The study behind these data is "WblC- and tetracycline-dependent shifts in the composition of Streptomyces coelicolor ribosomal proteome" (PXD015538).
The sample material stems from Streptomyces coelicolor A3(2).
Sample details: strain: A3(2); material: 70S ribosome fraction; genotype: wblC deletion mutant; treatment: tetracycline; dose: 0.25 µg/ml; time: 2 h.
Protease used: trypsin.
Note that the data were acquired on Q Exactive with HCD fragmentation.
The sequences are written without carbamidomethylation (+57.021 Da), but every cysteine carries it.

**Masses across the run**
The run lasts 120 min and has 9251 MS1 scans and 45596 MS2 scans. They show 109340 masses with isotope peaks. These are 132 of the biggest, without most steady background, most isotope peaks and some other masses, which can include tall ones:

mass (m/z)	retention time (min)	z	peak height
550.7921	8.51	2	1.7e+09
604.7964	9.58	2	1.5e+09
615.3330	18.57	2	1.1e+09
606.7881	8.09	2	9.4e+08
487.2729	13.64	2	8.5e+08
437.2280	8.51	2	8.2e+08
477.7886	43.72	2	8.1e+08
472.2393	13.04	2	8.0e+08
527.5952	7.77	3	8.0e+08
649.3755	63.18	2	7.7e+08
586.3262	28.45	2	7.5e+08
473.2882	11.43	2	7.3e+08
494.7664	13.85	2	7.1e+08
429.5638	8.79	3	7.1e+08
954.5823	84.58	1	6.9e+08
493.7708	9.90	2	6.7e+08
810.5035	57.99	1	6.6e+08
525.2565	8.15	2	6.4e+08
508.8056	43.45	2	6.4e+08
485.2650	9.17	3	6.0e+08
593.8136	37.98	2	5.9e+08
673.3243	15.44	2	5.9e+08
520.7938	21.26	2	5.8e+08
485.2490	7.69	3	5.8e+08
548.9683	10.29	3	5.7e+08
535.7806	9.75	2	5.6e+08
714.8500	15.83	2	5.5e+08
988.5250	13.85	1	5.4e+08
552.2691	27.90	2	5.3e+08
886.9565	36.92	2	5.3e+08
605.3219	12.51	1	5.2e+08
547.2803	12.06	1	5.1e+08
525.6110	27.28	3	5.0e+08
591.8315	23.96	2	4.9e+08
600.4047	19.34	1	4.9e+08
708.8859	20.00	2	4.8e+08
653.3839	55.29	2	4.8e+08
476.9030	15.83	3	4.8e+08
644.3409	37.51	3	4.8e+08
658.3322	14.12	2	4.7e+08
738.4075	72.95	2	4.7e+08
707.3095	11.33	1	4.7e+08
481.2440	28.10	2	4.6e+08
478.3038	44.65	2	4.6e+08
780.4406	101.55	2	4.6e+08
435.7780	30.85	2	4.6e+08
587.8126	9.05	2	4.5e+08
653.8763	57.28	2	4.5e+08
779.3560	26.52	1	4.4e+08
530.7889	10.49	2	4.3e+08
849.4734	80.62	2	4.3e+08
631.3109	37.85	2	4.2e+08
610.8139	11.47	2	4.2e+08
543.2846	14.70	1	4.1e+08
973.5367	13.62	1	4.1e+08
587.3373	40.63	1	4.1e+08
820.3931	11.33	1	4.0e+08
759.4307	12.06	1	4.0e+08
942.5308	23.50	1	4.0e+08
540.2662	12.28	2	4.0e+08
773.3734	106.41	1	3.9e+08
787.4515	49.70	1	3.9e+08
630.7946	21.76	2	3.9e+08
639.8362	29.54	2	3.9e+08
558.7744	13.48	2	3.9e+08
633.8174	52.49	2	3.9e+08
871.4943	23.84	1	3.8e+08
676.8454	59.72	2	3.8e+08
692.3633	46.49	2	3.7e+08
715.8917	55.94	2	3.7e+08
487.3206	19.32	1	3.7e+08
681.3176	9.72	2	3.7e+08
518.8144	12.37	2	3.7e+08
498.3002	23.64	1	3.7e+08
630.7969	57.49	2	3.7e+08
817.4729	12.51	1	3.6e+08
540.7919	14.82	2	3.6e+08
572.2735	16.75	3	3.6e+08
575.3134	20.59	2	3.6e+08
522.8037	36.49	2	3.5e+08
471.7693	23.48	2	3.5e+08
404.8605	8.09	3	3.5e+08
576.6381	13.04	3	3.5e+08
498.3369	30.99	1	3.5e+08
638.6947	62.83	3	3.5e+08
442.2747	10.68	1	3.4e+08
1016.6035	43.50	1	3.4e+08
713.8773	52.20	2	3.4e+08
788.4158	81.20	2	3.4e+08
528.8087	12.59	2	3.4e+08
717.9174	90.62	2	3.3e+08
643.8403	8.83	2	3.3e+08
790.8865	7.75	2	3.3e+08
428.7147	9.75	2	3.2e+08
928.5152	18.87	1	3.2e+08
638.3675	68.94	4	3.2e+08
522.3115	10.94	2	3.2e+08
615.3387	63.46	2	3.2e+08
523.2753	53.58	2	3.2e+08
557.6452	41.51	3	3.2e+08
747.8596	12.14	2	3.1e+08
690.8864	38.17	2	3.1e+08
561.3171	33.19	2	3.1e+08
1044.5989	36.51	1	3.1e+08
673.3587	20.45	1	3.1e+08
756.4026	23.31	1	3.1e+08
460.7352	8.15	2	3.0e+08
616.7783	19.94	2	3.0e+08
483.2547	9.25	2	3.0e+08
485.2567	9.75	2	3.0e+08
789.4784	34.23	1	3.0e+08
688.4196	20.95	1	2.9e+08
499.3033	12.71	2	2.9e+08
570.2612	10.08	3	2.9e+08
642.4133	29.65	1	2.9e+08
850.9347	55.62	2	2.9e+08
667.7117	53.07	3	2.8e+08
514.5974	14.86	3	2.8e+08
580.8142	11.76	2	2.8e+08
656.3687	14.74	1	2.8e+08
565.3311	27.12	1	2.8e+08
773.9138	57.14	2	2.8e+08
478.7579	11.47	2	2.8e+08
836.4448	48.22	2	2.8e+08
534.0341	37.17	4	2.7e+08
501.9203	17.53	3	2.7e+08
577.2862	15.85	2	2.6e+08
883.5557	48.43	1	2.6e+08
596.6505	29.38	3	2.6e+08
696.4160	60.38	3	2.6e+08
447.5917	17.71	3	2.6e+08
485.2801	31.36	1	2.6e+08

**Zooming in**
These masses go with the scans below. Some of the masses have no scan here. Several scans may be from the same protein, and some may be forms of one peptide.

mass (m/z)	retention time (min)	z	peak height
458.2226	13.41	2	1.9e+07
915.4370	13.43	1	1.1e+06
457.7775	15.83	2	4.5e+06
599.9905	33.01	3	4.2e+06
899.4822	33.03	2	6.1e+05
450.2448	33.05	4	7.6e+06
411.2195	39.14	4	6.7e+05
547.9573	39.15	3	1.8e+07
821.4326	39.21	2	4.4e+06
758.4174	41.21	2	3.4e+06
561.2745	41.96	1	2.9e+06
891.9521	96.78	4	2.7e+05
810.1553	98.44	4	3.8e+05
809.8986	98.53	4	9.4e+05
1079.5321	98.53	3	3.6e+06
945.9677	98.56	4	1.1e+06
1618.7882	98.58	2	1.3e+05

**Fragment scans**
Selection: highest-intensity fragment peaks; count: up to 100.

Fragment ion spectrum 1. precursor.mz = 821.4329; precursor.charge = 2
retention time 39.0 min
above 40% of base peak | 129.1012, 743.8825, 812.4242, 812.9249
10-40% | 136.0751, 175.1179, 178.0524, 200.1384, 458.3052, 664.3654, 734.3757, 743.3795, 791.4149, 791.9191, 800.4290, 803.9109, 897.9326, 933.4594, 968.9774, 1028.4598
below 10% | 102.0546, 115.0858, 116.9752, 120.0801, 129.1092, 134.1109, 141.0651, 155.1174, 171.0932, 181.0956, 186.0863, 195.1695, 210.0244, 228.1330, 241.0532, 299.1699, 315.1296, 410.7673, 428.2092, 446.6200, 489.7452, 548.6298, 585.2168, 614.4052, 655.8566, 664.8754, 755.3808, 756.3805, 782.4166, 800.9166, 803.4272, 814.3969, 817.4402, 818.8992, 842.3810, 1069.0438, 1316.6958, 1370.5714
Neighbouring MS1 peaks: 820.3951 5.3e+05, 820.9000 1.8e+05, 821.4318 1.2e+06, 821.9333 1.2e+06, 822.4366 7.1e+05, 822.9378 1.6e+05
Identified fragments:
  175.1179 y1 +R
  458.3052 y4 +LVA
  614.4052 y5 +R
  664.3654 y11²⁺
  186.0863 b2 +AN
  315.1296 b3 +E
  428.2092 b4 +L
  1028.4598 b9
  734.3757 b13²⁺
  655.8566 y11-NH3²⁺
  812.4242 parent-H2O²⁺
  812.9249 parent-NH3²⁺
  102.0546 immonium E
Interpretation: ANELREEADRLVAR, 90%
From: ATP-dependent RNA helicase (SCO4096, Q9RKJ0)

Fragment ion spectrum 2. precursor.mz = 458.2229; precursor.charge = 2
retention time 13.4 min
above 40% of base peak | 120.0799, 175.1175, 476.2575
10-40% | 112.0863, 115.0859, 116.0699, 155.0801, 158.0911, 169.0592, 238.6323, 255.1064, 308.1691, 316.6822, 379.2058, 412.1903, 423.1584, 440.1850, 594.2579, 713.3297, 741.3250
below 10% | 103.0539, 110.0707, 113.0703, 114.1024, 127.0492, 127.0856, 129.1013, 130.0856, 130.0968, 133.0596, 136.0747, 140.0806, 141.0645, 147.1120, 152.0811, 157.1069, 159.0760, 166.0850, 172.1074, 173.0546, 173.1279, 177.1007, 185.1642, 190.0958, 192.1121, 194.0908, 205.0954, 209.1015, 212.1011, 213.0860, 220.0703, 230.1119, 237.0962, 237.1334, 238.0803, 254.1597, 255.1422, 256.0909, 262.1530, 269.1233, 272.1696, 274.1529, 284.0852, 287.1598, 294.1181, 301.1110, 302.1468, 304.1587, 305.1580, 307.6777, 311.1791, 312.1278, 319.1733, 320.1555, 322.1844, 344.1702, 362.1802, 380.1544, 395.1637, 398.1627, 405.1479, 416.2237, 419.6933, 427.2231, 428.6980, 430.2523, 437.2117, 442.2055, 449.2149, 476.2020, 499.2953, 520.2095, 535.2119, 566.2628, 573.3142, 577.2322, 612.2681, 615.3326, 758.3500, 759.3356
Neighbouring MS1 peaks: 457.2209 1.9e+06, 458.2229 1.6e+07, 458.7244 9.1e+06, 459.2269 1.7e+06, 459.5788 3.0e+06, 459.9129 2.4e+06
Identified fragments:
  175.1175 y1 +R
  322.1844 y2 +F
  379.2058 y3 +G
  476.2575 y4 +P
  238.6323 y4²⁺
  316.6822 y5²⁺ +R
  169.0592 b2 +[Gln->pyro-Glu]-QG
  284.0852 b3 +D
  440.1850 b4 +R
  269.1233 b5²⁺ +P
  594.2579 b6 +G
  741.3250 b7 +F
  157.1069 y1-H2O
  158.0911 y1-NH3
  305.1580 y2-NH3
  362.1802 y3-NH3
  615.3326 y5-NH3
  308.1691 y5-NH3²⁺
  423.1584 b4-NH3
  520.2095 b5-NH3
  577.2322 b6-NH3
  141.0645 a2
  256.0909 a3
  412.1903 a4
  566.2628 a6
  713.3297 a7
  449.2149 parent-H2O²⁺
  127.0856 internal PG-CO
  155.0801 internal PG
  173.0546 internal GD
  177.1007 internal GF-CO
  205.0954 internal GF
  254.1597 internal RP
  302.1468 internal PGF
  311.1791 internal RPG
  112.0863 immonium R-NH3
  120.0799 immonium F
Interpretation: [Gln->pyro-Glu]-QGDRPGFR, 99%
From: ATP-dependent RNA helicase (SCO4096, Q9RKJ0)

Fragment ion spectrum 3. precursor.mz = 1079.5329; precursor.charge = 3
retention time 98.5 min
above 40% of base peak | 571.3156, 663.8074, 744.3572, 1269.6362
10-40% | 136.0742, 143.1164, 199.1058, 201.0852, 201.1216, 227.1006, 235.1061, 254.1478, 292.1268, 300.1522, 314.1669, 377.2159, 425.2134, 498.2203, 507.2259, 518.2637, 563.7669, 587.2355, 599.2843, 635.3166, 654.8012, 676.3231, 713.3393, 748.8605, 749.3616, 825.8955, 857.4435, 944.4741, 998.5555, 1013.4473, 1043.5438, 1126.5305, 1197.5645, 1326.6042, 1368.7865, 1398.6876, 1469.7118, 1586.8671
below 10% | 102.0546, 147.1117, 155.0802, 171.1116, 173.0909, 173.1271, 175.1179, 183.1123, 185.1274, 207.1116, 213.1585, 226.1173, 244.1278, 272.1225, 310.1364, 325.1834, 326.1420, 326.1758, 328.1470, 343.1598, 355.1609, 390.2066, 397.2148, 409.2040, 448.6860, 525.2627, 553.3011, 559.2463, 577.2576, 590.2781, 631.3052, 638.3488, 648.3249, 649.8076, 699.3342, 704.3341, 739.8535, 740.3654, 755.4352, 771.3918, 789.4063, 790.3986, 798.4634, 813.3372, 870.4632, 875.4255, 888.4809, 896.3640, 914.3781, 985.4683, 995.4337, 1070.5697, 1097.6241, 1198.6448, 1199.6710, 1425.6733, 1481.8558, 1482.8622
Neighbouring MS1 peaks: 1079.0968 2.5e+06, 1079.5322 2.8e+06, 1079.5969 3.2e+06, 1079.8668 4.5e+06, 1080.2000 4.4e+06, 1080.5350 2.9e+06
Identified fragments:
  175.1179 y1 +R
  390.2066 y4 +SGA
  518.2637 y5 +Q
  744.3572 y7 +PE
  857.4435 y8 +L
  944.4741 y9 +S
  1043.5438 y10 +V
  1269.6362 y12 +PE
  635.3166 y12²⁺
  1398.6876 y13 +E
  1469.7118 y14 +A
  587.2355 b5
  813.3372 b7 +PE
  914.3781 b8 +T
  1013.4473 b9 +V
  507.2259 b9²⁺
  1126.5305 b10 +L
  563.7669 b10²⁺
  1197.5645 b11 +A
  599.2843 b11²⁺
  1326.6042 b12 +E
  663.8074 b12²⁺
  1425.6733 b13 +V
  713.3393 b13²⁺
  748.8605 b14²⁺ +A
  326.1420 b3-NH3
  896.3640 b8-H2O
  448.6860 b8-H2O²⁺
  995.4337 b9-H2O
  498.2203 b9-H2O²⁺
  590.2781 b11-H2O²⁺
  654.8012 b12-H2O²⁺
  704.3341 b13-H2O²⁺
  739.8535 b14-H2O²⁺
  825.8955 b16-H2O²⁺
  875.4255 b17-H2O²⁺
  102.0546 a1
  559.2463 a5
  143.1164 internal VA-CO
  155.0802 internal AT-H2O
  171.1116 internal VA
  173.0909 internal AT
  173.1271 internal TV-CO
  183.1123 internal TV-H2O
  185.1274 internal LA
  199.1058 internal PE-CO
  201.0852 internal AE
  201.1216 internal TV
  213.1585 internal VL
  226.1173 internal AAT-H2O
  227.1006 internal PE
  244.1278 internal AAT
  300.1522 internal AEV
  310.1364 internal PET-H2O
  314.1669 internal LAE
  328.1470 internal PET
  355.1609 internal PEQ
  749.3616 b14²⁺ isotope
Interpretation: ERGEDPETVLAEVAATVAEPEVSLPEQSGAR, 99%
From: ATP-dependent RNA helicase (SCO4096, Q9RKJ0)
Probable co-eluting peptide: YAGIGDVIVATVKDAIPGGNVK/2 at m/z 1079.10, with y1 147.1117, b2 235.1061, b3 292.1268, y6 571.3156, b6 577.2576, b7 676.3231, y8 755.4352, b8 789.4063, y9 870.4632, b9 888.4809, y10 998.5555, y11 1097.6241, y15 1481.8558, b16 1586.8671

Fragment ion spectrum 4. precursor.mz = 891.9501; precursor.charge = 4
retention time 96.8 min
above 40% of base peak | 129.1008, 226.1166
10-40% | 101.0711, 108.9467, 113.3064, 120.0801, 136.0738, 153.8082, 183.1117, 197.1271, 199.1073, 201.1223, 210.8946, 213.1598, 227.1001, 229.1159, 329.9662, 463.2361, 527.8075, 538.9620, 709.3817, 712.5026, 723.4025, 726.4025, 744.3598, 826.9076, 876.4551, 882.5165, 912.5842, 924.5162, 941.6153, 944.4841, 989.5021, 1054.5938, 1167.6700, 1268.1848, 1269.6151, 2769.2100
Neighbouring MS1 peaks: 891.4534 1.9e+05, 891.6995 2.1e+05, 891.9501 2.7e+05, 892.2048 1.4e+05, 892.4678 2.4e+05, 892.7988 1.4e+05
Identified fragments:
  744.3598 y7
  944.4841 y9 +SL
  826.9076 b15²⁺
  876.4551 b16²⁺ +V
  989.5021 b19-NH3²⁺
  101.0711 immonium Q
Interpretation: VARERGEDPETVLAEVAATVAEPEVSLPEQSGAR as its M+2 isotope, 60%; another sequence or form, 40%
From: ATP-dependent RNA helicase (SCO4096, Q9RKJ0), if the peptide is right

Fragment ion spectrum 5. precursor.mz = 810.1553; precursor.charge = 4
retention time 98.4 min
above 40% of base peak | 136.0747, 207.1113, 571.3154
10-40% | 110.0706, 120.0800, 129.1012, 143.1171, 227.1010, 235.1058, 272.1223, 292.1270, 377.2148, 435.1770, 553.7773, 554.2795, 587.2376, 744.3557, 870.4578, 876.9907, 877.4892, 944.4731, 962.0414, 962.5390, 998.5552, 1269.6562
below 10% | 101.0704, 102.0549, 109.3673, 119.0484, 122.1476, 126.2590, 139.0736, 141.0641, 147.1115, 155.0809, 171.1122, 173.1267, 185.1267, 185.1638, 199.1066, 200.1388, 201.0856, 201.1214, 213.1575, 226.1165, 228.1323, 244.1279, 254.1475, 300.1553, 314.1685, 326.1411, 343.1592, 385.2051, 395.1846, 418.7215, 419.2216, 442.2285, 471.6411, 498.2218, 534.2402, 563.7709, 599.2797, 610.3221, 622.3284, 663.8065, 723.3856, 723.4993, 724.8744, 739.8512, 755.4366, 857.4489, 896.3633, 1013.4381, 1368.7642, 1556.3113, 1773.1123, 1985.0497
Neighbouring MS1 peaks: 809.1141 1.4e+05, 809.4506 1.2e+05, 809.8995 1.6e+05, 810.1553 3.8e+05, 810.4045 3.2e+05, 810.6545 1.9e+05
Identified fragments:
  744.3557 y7
  857.4489 y8 +L
  944.4731 y9 +S
  1269.6562 y12 +PEV
  587.2376 b5
  1013.4381 b9
  563.7709 b10²⁺ +L
  599.2797 b11²⁺ +A
  663.8065 b12²⁺ +E
  326.1411 b3-NH3
  896.3633 b8-H2O
  498.2218 b9-H2O²⁺
  739.8512 b14-H2O²⁺
  102.0549 a1
  101.0704 immonium Q
Interpretation: ERGEDPETVLAEVAATVAEPEVSLPEQSGAR as its M+1 isotope, 90%
From: ATP-dependent RNA helicase (SCO4096, Q9RKJ0)

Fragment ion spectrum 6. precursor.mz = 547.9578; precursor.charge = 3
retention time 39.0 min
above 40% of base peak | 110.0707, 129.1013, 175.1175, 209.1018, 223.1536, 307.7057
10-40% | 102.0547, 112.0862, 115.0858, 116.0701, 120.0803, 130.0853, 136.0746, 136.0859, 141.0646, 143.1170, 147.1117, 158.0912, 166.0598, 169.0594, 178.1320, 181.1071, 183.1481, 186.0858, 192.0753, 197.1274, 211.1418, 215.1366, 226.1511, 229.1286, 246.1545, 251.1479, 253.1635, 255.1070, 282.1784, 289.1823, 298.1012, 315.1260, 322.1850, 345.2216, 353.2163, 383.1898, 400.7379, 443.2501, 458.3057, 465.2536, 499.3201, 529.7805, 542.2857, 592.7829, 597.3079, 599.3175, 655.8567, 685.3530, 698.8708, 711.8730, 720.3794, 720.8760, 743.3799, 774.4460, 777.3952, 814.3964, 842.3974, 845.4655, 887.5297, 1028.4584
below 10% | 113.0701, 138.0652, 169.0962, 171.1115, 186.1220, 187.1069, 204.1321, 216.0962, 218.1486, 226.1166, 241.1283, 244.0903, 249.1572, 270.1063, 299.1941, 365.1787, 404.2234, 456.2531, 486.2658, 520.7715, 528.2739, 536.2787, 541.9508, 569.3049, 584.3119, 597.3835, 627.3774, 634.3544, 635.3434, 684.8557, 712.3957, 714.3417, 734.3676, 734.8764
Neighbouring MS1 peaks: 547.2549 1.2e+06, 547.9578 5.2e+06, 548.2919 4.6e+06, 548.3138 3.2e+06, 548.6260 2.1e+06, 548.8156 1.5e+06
The same neutral mass as scan 1, in a different charge state and at about the same time. Recurring here: scan 1's b2, b3, b9, b13²⁺, y1 and y4.
Identified fragments:
  175.1175 y1 +R
  246.1545 y2 +A
  345.2216 y3 +V
  458.3057 y4 +L
  307.7057 y5²⁺ +R
  400.7379 y7²⁺ +AD
  465.2536 y8²⁺ +E
  529.7805 y9²⁺ +E
  443.2501 y11³⁺ +LR
  486.2658 y12³⁺ +E
  186.0858 b2 +AN
  315.1260 b3 +E
  584.3119 b5 +LR
  842.3974 b7 +EE
  1028.4584 b9 +AD
  592.7829 b10²⁺ +R
  734.3676 b13²⁺ +LVA
  229.1286 y2-NH3
  597.3835 y5-NH3
  299.1941 y5-NH3²⁺
  456.2531 y8-H2O²⁺
  520.7715 y9-H2O²⁺
  599.3175 y10-NH3²⁺
  655.8567 y11-NH3²⁺
  720.3794 y12-NH3²⁺
  777.3952 y13-NH3²⁺
  169.0594 b2-NH3
  298.1012 b3-NH3
  158.0912 a2
  814.3964 a7
  541.9508 parent-H2O³⁺
  542.2857 parent-NH3³⁺
  528.2739 internal ELRE
  102.0547 immonium E
  112.0862 immonium R-NH3
  720.8760 y12-NH3²⁺ isotope
Interpretation: ANELREEADRLVAR, 99%
From: ATP-dependent RNA helicase (SCO4096, Q9RKJ0)

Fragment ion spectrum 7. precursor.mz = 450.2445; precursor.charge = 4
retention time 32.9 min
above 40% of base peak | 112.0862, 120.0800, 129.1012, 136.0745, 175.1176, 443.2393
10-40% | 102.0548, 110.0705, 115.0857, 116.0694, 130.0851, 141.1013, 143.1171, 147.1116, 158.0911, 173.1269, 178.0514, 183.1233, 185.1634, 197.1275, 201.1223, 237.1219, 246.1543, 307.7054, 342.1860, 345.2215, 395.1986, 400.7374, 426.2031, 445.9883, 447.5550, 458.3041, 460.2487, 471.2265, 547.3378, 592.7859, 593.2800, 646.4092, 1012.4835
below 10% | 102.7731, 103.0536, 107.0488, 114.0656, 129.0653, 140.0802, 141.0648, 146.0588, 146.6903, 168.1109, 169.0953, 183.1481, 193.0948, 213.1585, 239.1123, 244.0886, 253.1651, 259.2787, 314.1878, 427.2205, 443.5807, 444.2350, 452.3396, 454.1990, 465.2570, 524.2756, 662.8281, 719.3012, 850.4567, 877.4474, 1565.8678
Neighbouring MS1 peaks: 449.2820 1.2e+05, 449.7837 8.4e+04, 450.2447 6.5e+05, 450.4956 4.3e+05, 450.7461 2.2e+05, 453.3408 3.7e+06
Against scan 6, this peptide measures about 156.10 Da heavier. Recurring here: that scan's y1, y2, y3, y4, y5²⁺, y7²⁺ and y8²⁺. Moved by the same mass: scan 6's b2 to 342.1860 (b3 here), b3 to 471.2265 (b4 here).
Identified fragments:
  175.1176 y1 +R
  246.1543 y2 +A
  345.2215 y3 +V
  458.3041 y4 +L
  307.7054 y5²⁺ +R
  400.7374 y7²⁺ +AD
  465.2570 y8²⁺ +E
  524.2756 y13³⁺
  342.1860 b3 +RAN
  471.2265 b4 +E
  592.7859 b10²⁺
  447.5550 b11³⁺ +R
  158.0911 y1-NH3
  454.1990 b4-NH3
  314.1878 a3
  445.9883 parent-NH3⁴⁺
  102.0548 immonium E
  112.0862 immonium R-NH3
Interpretation: RANELREEADRLVAR, 99%
From: ATP-dependent RNA helicase (SCO4096, Q9RKJ0)

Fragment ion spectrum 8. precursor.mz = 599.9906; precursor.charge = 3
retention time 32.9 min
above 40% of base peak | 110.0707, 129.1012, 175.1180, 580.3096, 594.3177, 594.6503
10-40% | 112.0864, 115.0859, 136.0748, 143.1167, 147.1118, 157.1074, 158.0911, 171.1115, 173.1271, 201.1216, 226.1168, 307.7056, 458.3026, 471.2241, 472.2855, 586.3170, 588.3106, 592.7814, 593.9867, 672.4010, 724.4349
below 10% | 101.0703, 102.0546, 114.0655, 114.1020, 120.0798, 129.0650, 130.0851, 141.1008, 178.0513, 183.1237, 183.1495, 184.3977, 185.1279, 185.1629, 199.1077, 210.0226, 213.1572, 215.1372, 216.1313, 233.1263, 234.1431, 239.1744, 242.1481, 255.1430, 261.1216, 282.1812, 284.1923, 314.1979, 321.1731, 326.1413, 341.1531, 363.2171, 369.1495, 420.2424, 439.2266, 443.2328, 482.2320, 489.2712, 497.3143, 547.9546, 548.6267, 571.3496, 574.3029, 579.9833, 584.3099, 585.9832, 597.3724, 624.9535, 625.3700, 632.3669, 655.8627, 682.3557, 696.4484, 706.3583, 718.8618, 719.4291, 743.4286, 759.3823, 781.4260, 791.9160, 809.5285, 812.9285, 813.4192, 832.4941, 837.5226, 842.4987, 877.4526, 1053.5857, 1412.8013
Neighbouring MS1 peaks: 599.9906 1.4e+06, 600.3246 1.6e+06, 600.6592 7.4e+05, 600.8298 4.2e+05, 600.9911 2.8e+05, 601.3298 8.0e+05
The same neutral mass as scan 7, at another charge and at about the same time. Recurring here: that scan's b4, b10²⁺, y1, y4 and y5²⁺.
Identified fragments:
  175.1180 y1 +R
  458.3026 y4 +LVA
  307.7056 y5²⁺ +R
  547.9546 y14³⁺
  471.2241 b4
  584.3099 b5 +L
  592.7814 b10²⁺
  157.1074 y1-H2O
  158.0911 y1-NH3
  597.3724 y5-NH3
  655.8627 y11-NH3²⁺
  718.8618 b12-NH3²⁺
  443.2328 a4
  593.9867 parent-H2O³⁺
  594.3177 parent-NH3³⁺
  284.1923 internal LVA
  102.0546 immonium E
  112.0864 immonium R-NH3
  594.6503 parent-NH3³⁺ isotope
Interpretation: RANELREEADRLVAR, 90%
From: ATP-dependent RNA helicase (SCO4096, Q9RKJ0)

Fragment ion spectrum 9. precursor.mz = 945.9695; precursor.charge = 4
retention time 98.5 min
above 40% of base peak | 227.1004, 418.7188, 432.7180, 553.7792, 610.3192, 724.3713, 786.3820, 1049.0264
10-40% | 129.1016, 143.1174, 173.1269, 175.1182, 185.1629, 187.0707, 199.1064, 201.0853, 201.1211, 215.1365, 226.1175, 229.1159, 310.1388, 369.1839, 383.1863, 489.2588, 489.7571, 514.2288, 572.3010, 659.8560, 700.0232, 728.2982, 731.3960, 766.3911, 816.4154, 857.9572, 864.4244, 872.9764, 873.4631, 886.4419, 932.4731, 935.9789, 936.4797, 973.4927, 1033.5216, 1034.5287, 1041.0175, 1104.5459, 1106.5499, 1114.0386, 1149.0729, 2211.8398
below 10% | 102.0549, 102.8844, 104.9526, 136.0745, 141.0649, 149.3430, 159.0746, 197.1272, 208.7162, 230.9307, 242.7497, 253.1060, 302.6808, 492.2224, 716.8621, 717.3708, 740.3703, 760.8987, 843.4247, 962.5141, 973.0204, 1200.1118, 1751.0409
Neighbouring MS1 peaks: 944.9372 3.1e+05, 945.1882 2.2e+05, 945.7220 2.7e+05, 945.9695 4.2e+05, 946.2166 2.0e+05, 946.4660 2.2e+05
Identified fragments:
  175.1182 y1 +R
  731.3960 y6
  786.3820 y14²⁺
  886.4419 y16²⁺ +SL
  935.9789 y17²⁺ +V
  1049.0264 y19²⁺ +PE
  1149.0729 y21²⁺ +AE
  766.3911 y21³⁺
  187.0707 b2 +GE
  728.2982 b7
  1104.5459 y20-H2O²⁺
  159.0746 a2
  102.0549 immonium E
  936.4797 y17²⁺ isotope
Interpretation: GEDPETVLAEVAATVAEPEVSLPEQSGARDVEKAER as its M+2 isotope, 90%
From: ATP-dependent RNA helicase (SCO4096, Q9RKJ0)

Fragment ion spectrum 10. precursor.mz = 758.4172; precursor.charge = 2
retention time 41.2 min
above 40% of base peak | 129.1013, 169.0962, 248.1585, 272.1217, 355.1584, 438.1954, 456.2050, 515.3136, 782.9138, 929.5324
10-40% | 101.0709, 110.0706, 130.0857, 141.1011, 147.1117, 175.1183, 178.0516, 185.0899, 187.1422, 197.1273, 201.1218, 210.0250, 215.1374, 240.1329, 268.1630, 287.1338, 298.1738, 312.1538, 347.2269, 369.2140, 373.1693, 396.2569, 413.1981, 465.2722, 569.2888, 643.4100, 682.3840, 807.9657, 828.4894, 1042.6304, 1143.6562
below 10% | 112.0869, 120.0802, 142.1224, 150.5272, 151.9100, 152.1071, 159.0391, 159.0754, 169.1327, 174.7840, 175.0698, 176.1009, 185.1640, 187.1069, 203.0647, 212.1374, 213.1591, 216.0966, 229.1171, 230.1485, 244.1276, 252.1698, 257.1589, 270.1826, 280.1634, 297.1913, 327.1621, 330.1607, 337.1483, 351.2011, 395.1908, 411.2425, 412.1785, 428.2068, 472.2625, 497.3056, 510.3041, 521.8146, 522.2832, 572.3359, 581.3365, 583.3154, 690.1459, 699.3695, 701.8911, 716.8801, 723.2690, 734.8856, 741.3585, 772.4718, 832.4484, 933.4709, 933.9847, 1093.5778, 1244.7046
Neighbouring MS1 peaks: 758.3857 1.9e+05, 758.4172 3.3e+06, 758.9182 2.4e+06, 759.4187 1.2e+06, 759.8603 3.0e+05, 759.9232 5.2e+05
Identified fragments: -
Interpretation: unassigned

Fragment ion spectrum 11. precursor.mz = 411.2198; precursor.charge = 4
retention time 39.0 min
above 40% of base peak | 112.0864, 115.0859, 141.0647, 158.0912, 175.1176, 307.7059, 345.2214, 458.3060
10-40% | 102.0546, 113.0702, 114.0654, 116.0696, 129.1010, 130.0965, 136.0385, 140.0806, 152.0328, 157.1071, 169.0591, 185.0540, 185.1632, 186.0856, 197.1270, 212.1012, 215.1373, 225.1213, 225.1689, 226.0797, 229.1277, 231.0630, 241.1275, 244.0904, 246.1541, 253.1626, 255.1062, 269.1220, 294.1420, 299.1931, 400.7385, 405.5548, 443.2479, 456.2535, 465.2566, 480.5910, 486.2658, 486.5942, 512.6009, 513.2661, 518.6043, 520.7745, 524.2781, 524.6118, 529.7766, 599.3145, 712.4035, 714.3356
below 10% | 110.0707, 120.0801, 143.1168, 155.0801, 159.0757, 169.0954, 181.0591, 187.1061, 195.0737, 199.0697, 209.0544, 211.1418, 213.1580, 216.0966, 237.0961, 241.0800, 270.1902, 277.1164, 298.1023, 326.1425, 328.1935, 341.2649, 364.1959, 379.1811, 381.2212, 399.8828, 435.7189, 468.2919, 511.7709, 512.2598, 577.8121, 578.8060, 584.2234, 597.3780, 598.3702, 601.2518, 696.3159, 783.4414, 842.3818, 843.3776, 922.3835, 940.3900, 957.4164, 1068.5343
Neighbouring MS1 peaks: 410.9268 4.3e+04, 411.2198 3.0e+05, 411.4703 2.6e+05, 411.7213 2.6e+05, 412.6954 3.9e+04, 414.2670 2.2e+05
Same neutral mass as scan 1, at another charge and at about the same time. Recurring here: scan 1's b2, y1 and y4.
Identified fragments:
  175.1176 y1 +R
  246.1541 y2 +A
  345.2214 y3 +V
  458.3060 y4 +L
  307.7059 y5²⁺ +R
  400.7385 y7²⁺ +AD
  465.2566 y8²⁺ +E
  529.7766 y9²⁺ +E
  405.5548 y10³⁺ +R
  443.2479 y11³⁺ +L
  486.2658 y12³⁺ +E
  524.2781 y13³⁺ +N
  186.0856 b2 +AN
  842.3818 b7
  157.1071 y1-H2O
  229.1277 y2-NH3
  328.1935 y3-NH3
  597.3780 y5-NH3
  299.1931 y5-NH3²⁺
  712.4035 y6-NH3
  783.4414 y7-NH3
  456.2535 y8-H2O²⁺
  520.7745 y9-H2O²⁺
  599.3145 y10-NH3²⁺
  169.0591 b2-NH3
  298.1023 b3-NH3
  696.3159 b6-NH3
  158.0912 a2
  185.1632 internal LV-CO
  213.1580 internal LV
  216.0966 internal NE-CO
  226.0797 internal NE-H2O
  244.0904 internal NE
  270.1902 internal LR
  102.0546 immonium E
  112.0864 immonium R-NH3
  524.6118 y13³⁺ isotope
Interpretation: ANELREEADRLVAR, 99%
From: ATP-dependent RNA helicase (SCO4096, Q9RKJ0)

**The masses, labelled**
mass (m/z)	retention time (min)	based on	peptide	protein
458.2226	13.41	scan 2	[Gln->pyro-Glu]-QGDRPGFR	ATP-dependent RNA helicase (Q9RKJ0)
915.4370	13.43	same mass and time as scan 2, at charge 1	[Gln->pyro-Glu]-QGDRPGFR	ATP-dependent RNA helicase (Q9RKJ0)
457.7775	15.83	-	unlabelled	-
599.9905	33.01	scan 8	RANELREEADRLVAR	ATP-dependent RNA helicase (Q9RKJ0)
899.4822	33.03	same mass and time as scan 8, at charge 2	RANELREEADRLVAR	ATP-dependent RNA helicase (Q9RKJ0)
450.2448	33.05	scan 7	RANELREEADRLVAR	ATP-dependent RNA helicase (Q9RKJ0)
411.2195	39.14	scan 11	ANELREEADRLVAR	ATP-dependent RNA helicase (Q9RKJ0)
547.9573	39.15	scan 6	ANELREEADRLVAR	ATP-dependent RNA helicase (Q9RKJ0)
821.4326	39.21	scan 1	ANELREEADRLVAR	ATP-dependent RNA helicase (Q9RKJ0)
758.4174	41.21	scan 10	unlabelled	-
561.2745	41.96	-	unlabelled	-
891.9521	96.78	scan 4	VARERGEDPETVLAEVAATVAEPEVSLPEQSGAR as its M+2 isotope (uncertain)	ATP-dependent RNA helicase (Q9RKJ0), if the peptide is right
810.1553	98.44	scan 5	ERGEDPETVLAEVAATVAEPEVSLPEQSGAR as its M+1 isotope	ATP-dependent RNA helicase (Q9RKJ0)
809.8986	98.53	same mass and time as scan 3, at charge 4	ERGEDPETVLAEVAATVAEPEVSLPEQSGAR	ATP-dependent RNA helicase (Q9RKJ0)
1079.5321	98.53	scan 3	ERGEDPETVLAEVAATVAEPEVSLPEQSGAR	ATP-dependent RNA helicase (Q9RKJ0)
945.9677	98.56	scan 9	GEDPETVLAEVAATVAEPEVSLPEQSGARDVEKAER as its M+2 isotope	ATP-dependent RNA helicase (Q9RKJ0)
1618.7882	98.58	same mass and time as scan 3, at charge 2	ERGEDPETVLAEVAATVAEPEVSLPEQSGAR	ATP-dependent RNA helicase (Q9RKJ0)

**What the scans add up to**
- Scans 1, 2, 3, 5, 6, 7, 8, 9 and 11: 5 peptides of ATP-dependent RNA helicase (SCO4096, Q9RKJ0). These scans cover residues 479-493, 497-534 and 701-708 of its 740 residues. Scan 4 may belong here too.